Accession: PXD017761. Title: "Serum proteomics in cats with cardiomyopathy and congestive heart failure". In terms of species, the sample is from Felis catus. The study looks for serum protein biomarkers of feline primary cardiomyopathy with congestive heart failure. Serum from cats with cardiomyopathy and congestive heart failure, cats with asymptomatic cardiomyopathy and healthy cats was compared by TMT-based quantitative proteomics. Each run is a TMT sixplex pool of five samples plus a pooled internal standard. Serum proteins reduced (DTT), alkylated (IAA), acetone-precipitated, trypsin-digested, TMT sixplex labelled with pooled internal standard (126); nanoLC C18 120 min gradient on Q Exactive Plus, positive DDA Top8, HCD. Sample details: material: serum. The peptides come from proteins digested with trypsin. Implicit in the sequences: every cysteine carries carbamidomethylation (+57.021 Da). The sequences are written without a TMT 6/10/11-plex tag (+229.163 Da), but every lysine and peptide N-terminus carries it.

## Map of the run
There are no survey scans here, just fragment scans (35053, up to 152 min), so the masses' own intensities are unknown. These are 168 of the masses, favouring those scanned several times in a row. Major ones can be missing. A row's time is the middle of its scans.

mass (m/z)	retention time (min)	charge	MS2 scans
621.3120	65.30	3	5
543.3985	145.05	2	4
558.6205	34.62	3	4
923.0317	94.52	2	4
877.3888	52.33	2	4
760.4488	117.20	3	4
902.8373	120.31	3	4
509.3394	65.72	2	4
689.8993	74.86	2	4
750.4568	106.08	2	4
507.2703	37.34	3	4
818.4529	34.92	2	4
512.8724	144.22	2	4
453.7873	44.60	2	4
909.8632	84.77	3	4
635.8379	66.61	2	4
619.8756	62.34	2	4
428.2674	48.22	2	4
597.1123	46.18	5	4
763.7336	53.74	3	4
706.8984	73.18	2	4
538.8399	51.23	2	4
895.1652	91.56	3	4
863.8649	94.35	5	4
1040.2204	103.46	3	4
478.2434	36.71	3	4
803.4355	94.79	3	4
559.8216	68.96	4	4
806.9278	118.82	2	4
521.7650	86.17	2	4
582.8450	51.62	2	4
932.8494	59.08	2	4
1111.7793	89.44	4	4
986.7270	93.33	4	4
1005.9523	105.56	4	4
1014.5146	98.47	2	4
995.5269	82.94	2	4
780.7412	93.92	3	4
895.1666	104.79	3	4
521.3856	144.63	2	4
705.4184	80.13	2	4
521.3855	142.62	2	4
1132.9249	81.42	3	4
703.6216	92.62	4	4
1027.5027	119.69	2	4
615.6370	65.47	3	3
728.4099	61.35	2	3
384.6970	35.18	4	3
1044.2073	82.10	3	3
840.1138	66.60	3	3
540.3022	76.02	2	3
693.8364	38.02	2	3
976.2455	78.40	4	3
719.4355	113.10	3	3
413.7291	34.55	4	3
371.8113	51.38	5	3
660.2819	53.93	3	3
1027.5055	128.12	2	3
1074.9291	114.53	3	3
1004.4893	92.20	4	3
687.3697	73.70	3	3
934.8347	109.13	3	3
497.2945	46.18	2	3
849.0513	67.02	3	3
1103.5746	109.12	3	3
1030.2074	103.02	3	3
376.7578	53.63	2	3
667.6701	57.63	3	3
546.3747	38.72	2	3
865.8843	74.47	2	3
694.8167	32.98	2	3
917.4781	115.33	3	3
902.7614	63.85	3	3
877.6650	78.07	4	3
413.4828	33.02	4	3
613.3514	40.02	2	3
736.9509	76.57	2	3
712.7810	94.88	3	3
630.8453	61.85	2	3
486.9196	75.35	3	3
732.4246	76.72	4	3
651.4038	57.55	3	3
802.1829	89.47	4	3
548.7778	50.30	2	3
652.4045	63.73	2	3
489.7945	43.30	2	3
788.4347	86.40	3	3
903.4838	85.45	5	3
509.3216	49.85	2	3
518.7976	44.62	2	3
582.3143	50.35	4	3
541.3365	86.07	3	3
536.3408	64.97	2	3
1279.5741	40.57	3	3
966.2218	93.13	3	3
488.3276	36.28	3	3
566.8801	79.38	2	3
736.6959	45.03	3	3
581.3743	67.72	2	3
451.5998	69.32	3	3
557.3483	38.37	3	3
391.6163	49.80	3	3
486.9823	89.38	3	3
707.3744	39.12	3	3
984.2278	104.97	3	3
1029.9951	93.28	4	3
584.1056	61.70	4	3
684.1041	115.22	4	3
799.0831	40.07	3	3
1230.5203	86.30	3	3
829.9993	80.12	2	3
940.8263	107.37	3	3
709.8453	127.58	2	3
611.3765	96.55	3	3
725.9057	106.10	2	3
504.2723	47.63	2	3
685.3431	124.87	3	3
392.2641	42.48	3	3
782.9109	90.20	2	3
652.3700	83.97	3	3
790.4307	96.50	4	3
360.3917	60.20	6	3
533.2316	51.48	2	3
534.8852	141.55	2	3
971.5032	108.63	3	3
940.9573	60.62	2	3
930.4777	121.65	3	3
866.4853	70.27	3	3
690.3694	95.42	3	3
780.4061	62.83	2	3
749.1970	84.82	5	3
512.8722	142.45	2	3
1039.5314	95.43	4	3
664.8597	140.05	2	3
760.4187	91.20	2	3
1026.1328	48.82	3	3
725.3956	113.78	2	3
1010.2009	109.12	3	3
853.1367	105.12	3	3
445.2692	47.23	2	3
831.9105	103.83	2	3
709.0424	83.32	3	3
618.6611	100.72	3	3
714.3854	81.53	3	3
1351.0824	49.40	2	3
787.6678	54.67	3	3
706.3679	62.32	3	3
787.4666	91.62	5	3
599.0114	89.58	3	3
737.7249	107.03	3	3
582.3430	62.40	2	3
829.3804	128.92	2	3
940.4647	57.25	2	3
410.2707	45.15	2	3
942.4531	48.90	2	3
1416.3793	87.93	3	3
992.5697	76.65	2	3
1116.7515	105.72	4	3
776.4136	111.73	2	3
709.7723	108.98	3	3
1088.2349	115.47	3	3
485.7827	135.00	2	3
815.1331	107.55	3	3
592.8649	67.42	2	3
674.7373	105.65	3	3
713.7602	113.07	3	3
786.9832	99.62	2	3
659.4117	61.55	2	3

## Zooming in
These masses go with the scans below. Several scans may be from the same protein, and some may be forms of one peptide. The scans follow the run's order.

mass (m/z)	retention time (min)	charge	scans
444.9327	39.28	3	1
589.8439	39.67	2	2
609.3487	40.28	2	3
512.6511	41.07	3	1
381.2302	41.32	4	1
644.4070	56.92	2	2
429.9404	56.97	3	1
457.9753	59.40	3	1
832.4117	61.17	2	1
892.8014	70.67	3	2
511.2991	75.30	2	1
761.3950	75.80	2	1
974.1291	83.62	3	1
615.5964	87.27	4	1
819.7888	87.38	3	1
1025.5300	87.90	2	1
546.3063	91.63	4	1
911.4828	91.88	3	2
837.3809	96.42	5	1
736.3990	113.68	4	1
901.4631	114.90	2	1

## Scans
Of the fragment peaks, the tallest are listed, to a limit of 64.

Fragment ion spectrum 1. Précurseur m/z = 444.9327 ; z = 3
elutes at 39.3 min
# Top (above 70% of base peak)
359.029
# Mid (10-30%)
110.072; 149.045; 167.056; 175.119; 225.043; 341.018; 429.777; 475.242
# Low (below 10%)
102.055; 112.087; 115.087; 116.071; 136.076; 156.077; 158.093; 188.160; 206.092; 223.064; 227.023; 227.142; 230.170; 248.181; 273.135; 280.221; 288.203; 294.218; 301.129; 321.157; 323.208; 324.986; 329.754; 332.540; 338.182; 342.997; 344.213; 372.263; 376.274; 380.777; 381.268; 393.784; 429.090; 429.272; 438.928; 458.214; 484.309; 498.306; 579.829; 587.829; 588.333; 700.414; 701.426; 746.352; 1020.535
Best hit: KVGN(deam)HYR [0.99]
Protein: Complement factor B (CFB, A0ABI7YSR0)
Peak annotations: y1 = 175.119, y2 = 338.182, y3 = 475.242, y6 = 746.352, b1++ = 294.218, b3++ = 372.263, b4++ = 429.777, b5++ = 498.306, y1-NH3 = 158.093, y2-NH3 = 321.157, y3-NH3 = 458.214, parent-H2O+++ = 438.928, immonium H = 110.072, immonium R-NH3 = 112.087, immonium Y = 136.076, cleaved tag = 230.170

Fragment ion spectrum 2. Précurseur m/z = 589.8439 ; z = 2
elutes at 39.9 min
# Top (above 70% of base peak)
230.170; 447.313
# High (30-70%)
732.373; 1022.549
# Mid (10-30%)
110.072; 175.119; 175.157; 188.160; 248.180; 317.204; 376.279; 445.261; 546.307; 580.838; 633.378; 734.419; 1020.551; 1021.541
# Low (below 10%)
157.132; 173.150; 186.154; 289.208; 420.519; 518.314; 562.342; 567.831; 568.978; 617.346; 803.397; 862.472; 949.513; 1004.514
Best hit: SQTADAK [0.99]
Protein: Inter-alpha-trypsin inhibitor heavy chain 2 (ITIH2, A0ABI7Y5K4)
Peak annotations: y1 = 376.279, y2 = 447.313, y3 = 562.342, y4 = 633.378, y5 = 734.419, y6 = 862.472, b1 = 317.204, b2 = 445.261, b3 = 546.307, b4 = 617.346, b5 = 732.373, b6 = 803.397, a1 = 289.208, a3 = 518.314, parent-H2O++ = 580.838, cleaved tag = 230.170

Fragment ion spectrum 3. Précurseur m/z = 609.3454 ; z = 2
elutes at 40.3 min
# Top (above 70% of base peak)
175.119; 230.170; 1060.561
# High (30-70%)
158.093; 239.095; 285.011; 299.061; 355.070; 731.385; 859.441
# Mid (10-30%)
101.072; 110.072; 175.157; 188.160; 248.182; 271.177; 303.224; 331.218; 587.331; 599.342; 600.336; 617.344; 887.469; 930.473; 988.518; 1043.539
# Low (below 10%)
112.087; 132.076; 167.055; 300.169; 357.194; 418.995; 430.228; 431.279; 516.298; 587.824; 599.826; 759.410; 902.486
Best hit: TQGTNQALR [0.99]
Protein: Complement factor B (CFB, A0ABI7YSR0)
Peak annotations: y1 = 175.119, y7 = 759.410, y8 = 887.469, b1 = 331.218, b3 = 516.298, b4 = 617.344, b5 = 731.385, b6 = 859.441, b7 = 930.473, y1-NH3 = 158.093, y2-NH3 = 271.177, b4-H2O = 599.342, a1 = 303.224, a2 = 431.279, a7 = 902.486, parent-H2O++ = 600.336, immonium Q = 101.072, immonium R-NH3 = 112.087, cleaved tag = 230.170

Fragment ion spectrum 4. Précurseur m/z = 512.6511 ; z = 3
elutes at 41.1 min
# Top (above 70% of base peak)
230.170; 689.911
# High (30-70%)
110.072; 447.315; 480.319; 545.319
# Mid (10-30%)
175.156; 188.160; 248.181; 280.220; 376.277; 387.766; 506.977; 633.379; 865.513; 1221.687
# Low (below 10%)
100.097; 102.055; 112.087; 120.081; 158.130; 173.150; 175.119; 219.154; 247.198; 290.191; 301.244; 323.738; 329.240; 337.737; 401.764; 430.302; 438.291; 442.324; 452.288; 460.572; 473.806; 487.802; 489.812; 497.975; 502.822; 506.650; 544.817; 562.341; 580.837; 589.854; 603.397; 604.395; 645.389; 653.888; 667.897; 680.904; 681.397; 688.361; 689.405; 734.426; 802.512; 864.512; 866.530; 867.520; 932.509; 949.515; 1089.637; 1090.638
Relative to scan 2, this peptide measures about 357.26 Da heavier. Recurring here: scan 2's y1, y2, y3, y4 and y5. Shifted by that mass: scan 2's b2 to 802.512 (b3 here), b5 to 1089.637 (b6 here).
Best hit: KSQTADAK [0.99]
Protein: Inter-alpha-trypsin inhibitor heavy chain 2 (ITIH2, A0ABI7Y5K4)
Peak annotations: y1 = 376.277, y2 = 447.315, y3 = 562.341, y4 = 633.379, y5 = 734.426, y7 = 949.515, b2++ = 337.737, b3 = 802.512, b3++ = 401.764, b4++ = 452.288, b5++ = 487.802, b6 = 1089.637, b6++ = 545.319, b7++ = 580.837, parent-H2O+++ = 506.650, parent-NH3+++ = 506.977, cleaved tag = 230.170, b6 isotope = 1090.638

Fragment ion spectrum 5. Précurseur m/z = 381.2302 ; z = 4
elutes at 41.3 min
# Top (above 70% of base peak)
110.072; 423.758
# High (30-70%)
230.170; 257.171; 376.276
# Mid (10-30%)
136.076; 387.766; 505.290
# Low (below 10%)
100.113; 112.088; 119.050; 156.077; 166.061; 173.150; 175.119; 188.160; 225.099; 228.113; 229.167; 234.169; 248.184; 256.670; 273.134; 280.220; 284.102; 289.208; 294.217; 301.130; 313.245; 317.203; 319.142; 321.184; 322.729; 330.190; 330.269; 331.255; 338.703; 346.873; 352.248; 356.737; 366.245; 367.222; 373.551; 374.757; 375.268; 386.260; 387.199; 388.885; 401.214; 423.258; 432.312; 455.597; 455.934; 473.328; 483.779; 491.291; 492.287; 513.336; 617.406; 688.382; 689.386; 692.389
Best hit: KGSDYHK [0.98]
Protein: Complement factor B (CFB, A0ABI7YSR0)
Peak annotations: y1 = 376.276, y2 = 513.336, y2++ = 257.171, y3++ = 338.703, b1++ = 294.217, b2++ = 322.729, b3++ = 366.245, b4++ = 423.758, b5++ = 505.290, y3-NH3++ = 330.190, internal YH-CO = 273.134, internal YH = 301.130, immonium H = 110.072, immonium Y = 136.076, cleaved tag = 230.170

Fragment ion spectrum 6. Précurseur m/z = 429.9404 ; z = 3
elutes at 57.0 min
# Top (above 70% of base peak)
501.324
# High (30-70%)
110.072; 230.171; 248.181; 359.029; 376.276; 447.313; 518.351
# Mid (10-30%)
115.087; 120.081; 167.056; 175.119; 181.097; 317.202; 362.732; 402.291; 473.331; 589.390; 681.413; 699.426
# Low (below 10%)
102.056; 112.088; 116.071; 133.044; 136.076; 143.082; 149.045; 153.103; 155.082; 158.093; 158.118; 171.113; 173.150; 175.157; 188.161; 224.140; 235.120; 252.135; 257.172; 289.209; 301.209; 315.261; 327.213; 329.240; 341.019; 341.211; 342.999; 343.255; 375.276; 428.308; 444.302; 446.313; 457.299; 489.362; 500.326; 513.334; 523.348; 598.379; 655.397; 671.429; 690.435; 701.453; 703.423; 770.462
Best hit: SLAPTAAAK [0.99]
Protein: Inter-alpha-trypsin inhibitor heavy chain 2 (ITIH2, A0ABI7Y5K4)
Peak annotations: y1 = 376.276, y2 = 447.313, y3 = 518.351, y4 = 589.390, y5 = 690.435, b1 = 317.202, b3 = 501.324, b4 = 598.379, b5 = 699.426, b6 = 770.462, b5-H2O = 681.413, a1 = 289.209, a2 = 402.291, a3 = 473.331, a5 = 671.429, internal AA-CO = 115.087, internal AA = 143.082, cleaved tag = 230.171

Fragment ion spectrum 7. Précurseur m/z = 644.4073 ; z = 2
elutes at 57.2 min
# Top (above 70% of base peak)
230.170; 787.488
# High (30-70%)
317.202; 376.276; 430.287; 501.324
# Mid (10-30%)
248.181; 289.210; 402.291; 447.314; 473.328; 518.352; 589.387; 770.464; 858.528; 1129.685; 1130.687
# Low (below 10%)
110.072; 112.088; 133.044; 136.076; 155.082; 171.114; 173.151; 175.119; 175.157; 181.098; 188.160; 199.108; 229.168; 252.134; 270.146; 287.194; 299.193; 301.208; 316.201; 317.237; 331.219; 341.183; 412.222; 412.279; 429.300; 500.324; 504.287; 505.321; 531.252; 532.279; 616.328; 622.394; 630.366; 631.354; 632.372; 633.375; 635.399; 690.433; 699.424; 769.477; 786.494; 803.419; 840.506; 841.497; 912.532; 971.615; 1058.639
Same neutral mass as scan 6, at another charge and at about the same time. Recurring here: scan 6's b3, b5, b6, y1, y2, y3, y4 and y5.
Best hit: SLAPTAAAK [0.99]
Protein: Inter-alpha-trypsin inhibitor heavy chain 2 (ITIH2, A0ABI7Y5K4)
Peak annotations: y1 = 376.276, y2 = 447.314, y3 = 518.352, y4 = 589.387, y5 = 690.433, y6 = 787.488, y7 = 858.528, y8 = 971.615, b1 = 317.202, b2 = 430.287, b3 = 501.324, b5 = 699.424, b6 = 770.464, b7 = 841.497, b8 = 912.532, y2-H2O = 429.300, y6-H2O = 769.477, y7-H2O = 840.506, b2-H2O = 412.279, a1 = 289.210, a2 = 402.291, a3 = 473.328, parent-H2O++ = 635.399, internal PT-CO = 171.114, internal PT-H2O = 181.098, internal PT = 199.108, internal APT-H2O = 252.134, internal APT = 270.146, internal APTA = 341.183, internal PTAAA = 412.222, cleaved tag = 230.170

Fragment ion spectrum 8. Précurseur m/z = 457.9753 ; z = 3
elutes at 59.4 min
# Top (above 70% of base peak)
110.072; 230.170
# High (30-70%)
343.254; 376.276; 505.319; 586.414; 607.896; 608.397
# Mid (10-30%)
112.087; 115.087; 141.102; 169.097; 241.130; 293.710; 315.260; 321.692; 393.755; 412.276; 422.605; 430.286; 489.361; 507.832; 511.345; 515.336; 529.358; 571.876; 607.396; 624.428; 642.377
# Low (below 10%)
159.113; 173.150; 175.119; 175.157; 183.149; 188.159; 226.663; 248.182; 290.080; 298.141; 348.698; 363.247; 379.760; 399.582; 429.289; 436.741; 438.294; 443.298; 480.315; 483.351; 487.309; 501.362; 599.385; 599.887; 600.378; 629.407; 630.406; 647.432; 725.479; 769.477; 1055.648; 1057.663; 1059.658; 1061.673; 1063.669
Best hit: ISVTRPLK [0.99]
Protein: Complement factor B (CFB, A0ABI7YSR0)
Peak annotations: y1 = 376.276, y2 = 489.361, y3 = 586.414, y3++ = 293.710, y7++ = 515.336, b1 = 343.254, b2 = 430.286, b3 = 529.358, b4 = 630.406, b5++ = 393.755, y4-NH3++ = 363.247, b2-H2O = 412.276, b3-H2O = 511.345, b5-NH3 = 769.477, a1 = 315.260, a3 = 501.362, immonium R-NH3 = 112.087, cleaved tag = 230.170

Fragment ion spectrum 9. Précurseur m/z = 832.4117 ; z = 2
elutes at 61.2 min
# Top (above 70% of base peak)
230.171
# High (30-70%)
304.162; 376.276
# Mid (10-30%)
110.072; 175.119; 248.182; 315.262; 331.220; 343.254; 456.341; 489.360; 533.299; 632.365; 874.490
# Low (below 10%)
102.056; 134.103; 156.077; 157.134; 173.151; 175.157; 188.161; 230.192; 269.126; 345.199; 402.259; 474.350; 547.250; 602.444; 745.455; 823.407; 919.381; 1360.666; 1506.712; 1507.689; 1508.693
Best hit: TAMVIENEAGDER [0.99]
Protein: Inter-alpha-trypsin inhibitor heavy chain 2 (ITIH2, A0ABI7Y5K4)
Peak annotations: y1 = 175.119, y2 = 304.162, y5 = 547.250, y8 = 919.381, b1 = 331.220, b2 = 402.259, b3 = 533.299, b4 = 632.365, b5 = 745.455, b6 = 874.490, b11 = 1360.666, parent-H2O++ = 823.407, immonium E = 102.056, cleaved tag = 230.171

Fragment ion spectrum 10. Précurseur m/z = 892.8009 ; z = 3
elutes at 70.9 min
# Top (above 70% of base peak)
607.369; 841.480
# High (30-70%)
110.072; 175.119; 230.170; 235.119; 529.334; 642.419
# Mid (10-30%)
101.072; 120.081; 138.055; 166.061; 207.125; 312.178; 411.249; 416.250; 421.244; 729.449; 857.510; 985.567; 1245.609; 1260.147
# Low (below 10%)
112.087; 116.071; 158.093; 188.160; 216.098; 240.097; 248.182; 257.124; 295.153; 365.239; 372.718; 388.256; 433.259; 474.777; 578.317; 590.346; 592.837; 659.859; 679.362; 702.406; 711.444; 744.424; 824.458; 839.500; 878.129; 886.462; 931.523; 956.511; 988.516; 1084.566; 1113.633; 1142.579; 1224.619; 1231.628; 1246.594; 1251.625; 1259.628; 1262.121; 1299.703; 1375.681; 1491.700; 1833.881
Best hit: YGQTLRPICLPCTQGTNQALR [0.90]
Protein: Complement factor B (CFB, A0ABI7YSR0)
Peak annotations: y1 = 175.119, y9 = 988.516, y11 = 1245.609, y20++ = 1142.579, b3 = 578.317, b4 = 679.362, b6++ = 474.777, b9++ = 659.859, y1-NH3 = 158.093, b6-NH3 = 931.523, b13-H2O++ = 886.462, a1 = 365.239, immonium Q = 101.072, immonium R-NH3 = 112.087, cleaved tag = 230.170

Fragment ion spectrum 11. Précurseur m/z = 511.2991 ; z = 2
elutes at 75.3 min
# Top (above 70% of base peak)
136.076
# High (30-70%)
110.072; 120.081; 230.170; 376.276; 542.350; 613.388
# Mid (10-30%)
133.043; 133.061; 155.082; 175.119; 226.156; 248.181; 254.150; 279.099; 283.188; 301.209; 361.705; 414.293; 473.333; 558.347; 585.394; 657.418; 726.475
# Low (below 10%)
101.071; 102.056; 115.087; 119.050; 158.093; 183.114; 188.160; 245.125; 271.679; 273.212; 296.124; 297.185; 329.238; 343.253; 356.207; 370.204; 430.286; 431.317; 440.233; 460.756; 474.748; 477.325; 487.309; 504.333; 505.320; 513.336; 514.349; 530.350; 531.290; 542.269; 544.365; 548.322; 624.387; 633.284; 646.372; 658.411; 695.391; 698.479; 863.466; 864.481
Best hit: ALQAIYN [0.98]
Protein: Complement factor B (CFB, A0ABI7YSR0)
Peak annotations: y1 = 133.061, y2 = 296.124, b1 = 301.209, b2 = 414.293, b3 = 542.350, b4 = 613.388, b5 = 726.475, y2-NH3 = 279.099, a1 = 273.212, a3 = 514.349, a4 = 585.394, a5 = 698.479, immonium Q = 101.071, immonium Y = 136.076, cleaved tag = 230.170

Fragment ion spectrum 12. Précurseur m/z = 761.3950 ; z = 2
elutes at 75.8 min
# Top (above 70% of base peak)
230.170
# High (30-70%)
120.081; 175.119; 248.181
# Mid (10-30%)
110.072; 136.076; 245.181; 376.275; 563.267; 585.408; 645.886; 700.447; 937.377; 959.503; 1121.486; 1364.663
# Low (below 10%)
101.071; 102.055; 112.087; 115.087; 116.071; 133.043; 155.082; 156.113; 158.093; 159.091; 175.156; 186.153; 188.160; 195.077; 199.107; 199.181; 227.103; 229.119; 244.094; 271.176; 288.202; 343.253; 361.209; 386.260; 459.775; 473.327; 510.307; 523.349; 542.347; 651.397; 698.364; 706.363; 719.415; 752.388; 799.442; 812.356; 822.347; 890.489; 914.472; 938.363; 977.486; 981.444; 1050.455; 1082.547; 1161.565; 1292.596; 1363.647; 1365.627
Best hit: MSDSGDDLALIR [0.99]
Protein: Kallikrein B1 (KLKB1, A0ABI7X684)
Peak annotations: y1 = 175.119, y2 = 288.202, y5 = 585.408, y6 = 700.447, y9 = 959.503, y11 = 1161.565, b1 = 361.209, b3 = 563.267, b6 = 822.347, b7 = 937.377, b8 = 1050.455, b9 = 1121.486, y1-NH3 = 158.093, y2-NH3 = 271.176, parent-H2O++ = 752.388, immonium R-NH3 = 112.087, cleaved tag = 230.170

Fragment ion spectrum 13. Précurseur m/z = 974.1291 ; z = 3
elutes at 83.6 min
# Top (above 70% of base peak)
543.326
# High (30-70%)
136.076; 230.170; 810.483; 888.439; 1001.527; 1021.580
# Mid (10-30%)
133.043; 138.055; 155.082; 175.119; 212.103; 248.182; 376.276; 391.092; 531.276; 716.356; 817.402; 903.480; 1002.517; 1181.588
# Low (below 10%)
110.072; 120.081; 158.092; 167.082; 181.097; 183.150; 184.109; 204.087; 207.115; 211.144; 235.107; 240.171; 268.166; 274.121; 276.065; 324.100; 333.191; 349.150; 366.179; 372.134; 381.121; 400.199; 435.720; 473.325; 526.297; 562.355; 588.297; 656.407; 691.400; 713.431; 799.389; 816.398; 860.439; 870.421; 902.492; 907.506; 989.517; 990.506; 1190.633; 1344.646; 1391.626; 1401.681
Best hit: WDGQTAICDDGAGYCPNPGIPLGTR [0.99]
Protein: Complement factor B (CFB, A0ABI7YSR0)
Peak annotations: y1 = 175.119, y3 = 333.191, y5 = 543.326, y6 = 656.407, y7 = 713.431, y8 = 810.483, y10 = 1021.580, y13 = 1401.681, b2 = 531.276, b3 = 588.297, b4 = 716.356, b5 = 817.402, b6 = 888.439, b7 = 1001.527, b10 = 1391.626, y1-NH3 = 158.092, y5-NH3 = 526.297, y9-NH3 = 907.506, b5-H2O = 799.389, b6-H2O = 870.421, internal PG = 155.082, internal IP-CO = 183.150, internal PN-CO = 184.109, internal IP = 211.144, internal PN = 212.103, internal PGI = 268.166, internal IC = 274.121, internal CD = 276.065, internal YC = 324.100, internal GAGY = 349.150, internal PNPG = 366.179, internal CPN = 372.134, internal GYC = 381.121, internal CDD = 391.092, immonium C(cam) = 133.043, immonium Y = 136.076, cleaved tag = 230.170

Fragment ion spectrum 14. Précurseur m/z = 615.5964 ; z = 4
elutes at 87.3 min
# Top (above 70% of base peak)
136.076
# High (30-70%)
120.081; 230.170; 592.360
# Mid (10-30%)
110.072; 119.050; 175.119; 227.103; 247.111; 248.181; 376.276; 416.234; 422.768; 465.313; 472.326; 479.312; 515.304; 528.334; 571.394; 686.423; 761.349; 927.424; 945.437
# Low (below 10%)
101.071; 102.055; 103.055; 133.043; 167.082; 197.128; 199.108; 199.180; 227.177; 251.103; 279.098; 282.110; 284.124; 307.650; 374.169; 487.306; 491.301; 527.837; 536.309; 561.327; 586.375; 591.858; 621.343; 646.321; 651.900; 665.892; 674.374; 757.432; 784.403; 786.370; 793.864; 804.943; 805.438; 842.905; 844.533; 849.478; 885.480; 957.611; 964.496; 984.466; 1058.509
Best hit: KAEGIPEFYDYDVALIR isolated at M+2 [0.99]
Protein: Complement factor B (CFB, A0ABI7YSR0)
Peak annotations: y1 = 175.119, y4 = 472.326, y5 = 571.394, y6 = 686.423, y7 = 849.478, b4 = 844.533, b4++ = 422.768, b5 = 957.611, b5++ = 479.312, b6++ = 527.837, b7++ = 592.360, b8++ = 665.892, b10++ = 804.943, y7-H2O++ = 416.234, internal PE-CO = 199.108, internal LI-CO = 199.180, internal PE = 227.103, internal LI = 227.177, internal YD-CO = 251.103, internal YD = 279.098, internal PEF = 374.169, immonium E = 102.055, immonium F = 120.081, immonium Y = 136.076, cleaved tag = 230.170, b6++ isotope = 528.334, b10++ isotope = 805.438

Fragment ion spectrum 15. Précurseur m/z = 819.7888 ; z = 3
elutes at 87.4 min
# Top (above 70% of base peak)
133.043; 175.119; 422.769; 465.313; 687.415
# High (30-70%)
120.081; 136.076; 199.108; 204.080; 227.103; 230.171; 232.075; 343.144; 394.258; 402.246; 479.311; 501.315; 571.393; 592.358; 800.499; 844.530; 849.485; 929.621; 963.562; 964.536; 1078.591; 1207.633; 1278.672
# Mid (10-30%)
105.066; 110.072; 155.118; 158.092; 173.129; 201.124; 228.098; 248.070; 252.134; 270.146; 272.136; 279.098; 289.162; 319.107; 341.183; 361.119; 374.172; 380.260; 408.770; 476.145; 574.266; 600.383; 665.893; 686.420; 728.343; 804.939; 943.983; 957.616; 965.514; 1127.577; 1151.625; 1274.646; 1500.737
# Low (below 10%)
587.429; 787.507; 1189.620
Best hit: KAEGIPEFYDYDVALIR [0.99]
Protein: Complement factor B (CFB, A0ABI7YSR0)
Peak annotations: y1 = 175.119, y5 = 571.393, y6 = 686.420, y7 = 849.485, y9 = 1127.577, y10 = 1274.646, y12 = 1500.737, b1 = 587.429, b3 = 787.507, b3++ = 394.258, b4 = 844.530, b4++ = 422.769, b5 = 957.616, b5++ = 479.311, b7++ = 592.358, b8++ = 665.893, b10++ = 804.939, b12++ = 943.983, y1-NH3 = 158.092, a5 = 929.621, internal PEF = 374.172, immonium F = 120.081, immonium Y = 136.076, cleaved tag = 230.171

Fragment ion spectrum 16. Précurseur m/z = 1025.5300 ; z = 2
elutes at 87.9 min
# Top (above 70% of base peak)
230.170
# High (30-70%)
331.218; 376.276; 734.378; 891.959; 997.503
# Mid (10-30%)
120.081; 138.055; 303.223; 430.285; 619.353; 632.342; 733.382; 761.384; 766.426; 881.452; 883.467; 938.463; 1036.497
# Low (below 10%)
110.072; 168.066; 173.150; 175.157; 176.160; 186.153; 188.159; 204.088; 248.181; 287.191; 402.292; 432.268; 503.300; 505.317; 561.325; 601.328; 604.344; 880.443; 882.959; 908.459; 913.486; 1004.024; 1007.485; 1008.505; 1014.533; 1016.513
Best hit: TTAEEFQTFFNEK [0.99]
Protein: Prothrombin (F2, A0ABI7XSQ2)
Peak annotations: y1 = 376.276, y2 = 505.317, y3 = 619.353, y4 = 766.426, y5 = 913.486, y6 = 1014.533, b1 = 331.218, b2 = 432.268, b3 = 503.300, b4 = 632.342, b5 = 761.384, b6 = 908.459, b7 = 1036.497, y6-NH3 = 997.503, a1 = 303.223, a4 = 604.344, parent-H2O++ = 1016.513, immonium F = 120.081, cleaved tag = 230.170

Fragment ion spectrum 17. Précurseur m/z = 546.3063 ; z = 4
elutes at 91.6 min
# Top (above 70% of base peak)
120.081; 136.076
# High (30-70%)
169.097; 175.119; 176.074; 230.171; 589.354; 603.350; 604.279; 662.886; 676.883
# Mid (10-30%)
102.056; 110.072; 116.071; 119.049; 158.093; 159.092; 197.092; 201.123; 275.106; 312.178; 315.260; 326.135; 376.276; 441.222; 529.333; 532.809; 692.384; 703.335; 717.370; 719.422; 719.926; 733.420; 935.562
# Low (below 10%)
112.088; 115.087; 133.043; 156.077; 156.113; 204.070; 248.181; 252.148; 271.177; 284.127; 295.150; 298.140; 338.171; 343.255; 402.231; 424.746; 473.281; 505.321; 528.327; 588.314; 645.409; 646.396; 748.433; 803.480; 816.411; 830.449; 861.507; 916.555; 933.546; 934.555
Best hit: FTVDRPFLFLIYEHR [0.99]
Protein: Serpin domain-containing protein (SERPIND1, A0ABI8AET7)
Peak annotations: y1 = 175.119, y2 = 312.178, y3 = 441.222, y4 = 604.279, y5 = 717.370, y6 = 830.449, b4 = 692.384, b5++ = 424.746, b8++ = 603.350, b9++ = 676.883, b10++ = 733.420, y1-NH3 = 158.093, y2-NH3 = 295.150, internal TV = 201.123, immonium E = 102.056, immonium H = 110.072, immonium R-NH3 = 112.088, immonium F = 120.081, immonium Y = 136.076, cleaved tag = 230.171

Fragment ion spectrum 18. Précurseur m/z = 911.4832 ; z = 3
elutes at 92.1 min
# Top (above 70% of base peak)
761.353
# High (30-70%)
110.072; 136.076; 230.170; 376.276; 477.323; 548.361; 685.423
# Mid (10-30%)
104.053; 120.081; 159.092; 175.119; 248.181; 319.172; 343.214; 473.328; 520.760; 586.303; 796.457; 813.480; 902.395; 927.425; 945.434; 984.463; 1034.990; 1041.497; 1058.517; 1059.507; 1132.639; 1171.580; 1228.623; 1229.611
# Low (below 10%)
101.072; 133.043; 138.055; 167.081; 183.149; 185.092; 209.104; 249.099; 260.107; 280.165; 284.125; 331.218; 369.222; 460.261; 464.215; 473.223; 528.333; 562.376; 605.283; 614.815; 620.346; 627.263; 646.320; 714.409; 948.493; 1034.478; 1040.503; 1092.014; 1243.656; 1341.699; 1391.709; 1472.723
Best hit: TEGEDPSLLGLMQGYVQHATK [0.99]
Protein: Apolipoprotein C-III (APOC3, A0ABI7YC48)
Peak annotations: y1 = 376.276, y2 = 477.323, y3 = 548.361, y4 = 685.423, y4++ = 343.214, y5 = 813.480, y8 = 1132.639, y10 = 1391.709, b1 = 331.218, b2 = 460.261, b4 = 646.320, b5 = 761.353, b7 = 945.434, b8 = 1058.517, b10 = 1228.623, b11 = 1341.699, y5-NH3 = 796.457, y9-NH3 = 1243.656, b7-H2O = 927.425, b8-H2O = 1040.503, internal PS-H2O = 167.081, internal PS = 185.092, internal HA = 209.104, internal MQ = 260.107, immonium Q = 101.072, immonium M = 104.053, immonium H = 110.072, immonium Y = 136.076, cleaved tag = 230.170

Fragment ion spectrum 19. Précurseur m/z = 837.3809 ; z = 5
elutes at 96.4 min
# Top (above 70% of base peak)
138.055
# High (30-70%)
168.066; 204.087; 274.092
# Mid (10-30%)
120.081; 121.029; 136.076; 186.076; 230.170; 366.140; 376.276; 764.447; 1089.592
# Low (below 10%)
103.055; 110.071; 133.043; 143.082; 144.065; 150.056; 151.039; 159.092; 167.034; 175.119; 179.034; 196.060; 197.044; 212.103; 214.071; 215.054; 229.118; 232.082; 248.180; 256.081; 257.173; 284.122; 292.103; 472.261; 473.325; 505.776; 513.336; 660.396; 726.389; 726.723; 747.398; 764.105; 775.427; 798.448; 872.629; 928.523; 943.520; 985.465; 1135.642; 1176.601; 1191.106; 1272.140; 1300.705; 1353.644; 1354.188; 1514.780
Best hit: NLSMPLFPADFHK carrying about 2206 Da of N-glycan of unsettled composition, taking the precursor as the M+2 isotope peak [0.90]
Protein: Serpin domain-containing protein (SERPIND1, A0ABI8AET7)
Peak annotations: y1 = 376.276, y2 = 513.336, y2++ = 257.173, y3 = 660.396, y4 = 775.427, y6 = 943.520, y6++ = 472.261, y9 = 1300.705, HexNAc fragment = 138.055, HexNAc fragment = 144.065, HexNAc-2H2O = 168.066, HexNAc-H2O = 186.076, HexNAc = 204.087, NeuAc-H2O = 274.092, NeuAc = 292.103, HexHexNAc = 366.140, Y1+++ = 726.723, Y1++ = 1089.592, Y2++ = 1191.106, Y3++ = 1272.140, internal PAD = 284.122, immonium H = 110.071, immonium F = 120.081, cleaved tag = 230.170

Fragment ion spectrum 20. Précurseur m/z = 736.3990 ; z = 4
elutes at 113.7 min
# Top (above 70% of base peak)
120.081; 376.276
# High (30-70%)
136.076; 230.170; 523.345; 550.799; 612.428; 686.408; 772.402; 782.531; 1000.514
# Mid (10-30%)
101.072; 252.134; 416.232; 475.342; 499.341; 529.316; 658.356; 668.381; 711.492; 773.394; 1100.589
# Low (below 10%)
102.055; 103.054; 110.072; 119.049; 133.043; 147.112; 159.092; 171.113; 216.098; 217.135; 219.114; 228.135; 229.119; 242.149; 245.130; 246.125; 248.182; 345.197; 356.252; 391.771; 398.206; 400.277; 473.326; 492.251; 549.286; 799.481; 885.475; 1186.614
Best hit: DALENIDPATQIMILNCIYFK isolated at M+2 [0.95]
Protein: Serpin domain-containing protein (SERPIND1, A0ABI8AET7)
Peak annotations: y1 = 376.276, y2 = 523.345, y3 = 686.408, y4 = 799.481, b1 = 345.197, b2 = 416.232, b3 = 529.316, b4 = 658.356, b5 = 772.402, b6 = 885.475, b7 = 1000.514, internal IM-CO = 217.135, internal NI = 228.135, internal ID = 229.119, internal QI = 242.149, internal IM = 245.130, internal PATQ = 398.206, immonium Q = 101.072, immonium E = 102.055, immonium F = 120.081, immonium C(cam) = 133.043, immonium Y = 136.076, cleaved tag = 230.170

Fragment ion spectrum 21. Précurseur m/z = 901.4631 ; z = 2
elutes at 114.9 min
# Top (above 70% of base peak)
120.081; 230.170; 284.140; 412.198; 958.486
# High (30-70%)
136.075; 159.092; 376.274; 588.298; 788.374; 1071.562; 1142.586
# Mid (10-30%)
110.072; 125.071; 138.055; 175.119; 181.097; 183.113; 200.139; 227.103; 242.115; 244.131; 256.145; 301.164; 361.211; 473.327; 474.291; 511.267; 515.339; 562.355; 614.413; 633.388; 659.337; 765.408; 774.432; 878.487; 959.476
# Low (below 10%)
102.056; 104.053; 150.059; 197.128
Best hit: GWDAEIGIAPWQVM [0.99]
Protein: Prothrombin (F2, A0ABI7XSQ2)
Peak annotations: y1 = 150.059, b3 = 588.298, b4 = 659.337, b5 = 788.374, b7 = 958.486, b8 = 1071.562, b9 = 1142.586, internal PWQ = 412.198, internal PWQV = 511.267, immonium E = 102.056, immonium M = 104.053, immonium W = 159.092, cleaved tag = 230.170

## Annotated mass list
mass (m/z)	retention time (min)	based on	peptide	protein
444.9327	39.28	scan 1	KVGN(deam)HYR	CFB
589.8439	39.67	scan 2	SQTADAK	ITIH2
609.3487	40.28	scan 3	TQGTNQALR	CFB
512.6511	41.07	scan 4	KSQTADAK	ITIH2
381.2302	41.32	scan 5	KGSDYHK	CFB
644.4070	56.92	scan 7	SLAPTAAAK	ITIH2
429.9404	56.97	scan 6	SLAPTAAAK	ITIH2
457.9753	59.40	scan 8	ISVTRPLK	CFB
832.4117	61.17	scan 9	TAMVIENEAGDER	ITIH2
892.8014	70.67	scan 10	YGQTLRPICLPCTQGTNQALR	CFB
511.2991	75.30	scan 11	ALQAIYN	CFB
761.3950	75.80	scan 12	MSDSGDDLALIR	KLKB1
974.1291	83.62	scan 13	WDGQTAICDDGAGYCPNPGIPLGTR	CFB
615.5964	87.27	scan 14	KAEGIPEFYDYDVALIR isolated at M+2	CFB
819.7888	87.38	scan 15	KAEGIPEFYDYDVALIR	CFB
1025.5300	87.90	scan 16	TTAEEFQTFFNEK	Prothrombin (A0ABI7XSQ2)
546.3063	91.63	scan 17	FTVDRPFLFLIYEHR	SERPIND1
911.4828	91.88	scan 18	TEGEDPSLLGLMQGYVQHATK	APOC3
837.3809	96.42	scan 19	NLSMPLFPADFHK, glycosylated (about 2206 Da of glycan, composition uncertain), taking the precursor as the M+2 isotope peak	SERPIND1
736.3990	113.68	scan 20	DALENIDPATQIMILNCIYFK isolated at M+2	SERPIND1
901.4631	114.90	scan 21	GWDAEIGIAPWQVM	Prothrombin (A0ABI7XSQ2)

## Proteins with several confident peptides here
- Scans 1, 3, 5, 8, 10, 11, 13, 14 and 15: 8 peptides of Complement factor B (CFB, A0ABI7YSR0). These scans cover residues 151-182, 358-364, 486-492, 499-506, 565-581 and 588-608 of its 767 residues.
- Scans 2, 4, 6, 7 and 9: 4 peptides of Inter-alpha-trypsin inhibitor heavy chain 2 (ITIH2, A0ABI7Y5K4). These scans cover residues 367-374, 597-605 and 626-638 of its 946 residues.
- Scans 16 and 21: 2 peptides of Prothrombin (F2, A0ABI7XSQ2). These scans cover residues 315-327 and 367-380 of its 622 residues.
- Scans 17, 19 and 20: 3 peptides of Serpin domain-containing protein (SERPIND1, A0ABI8AET7). These scans cover residues 48-60, 273-293 and 466-480 of its 496 residues.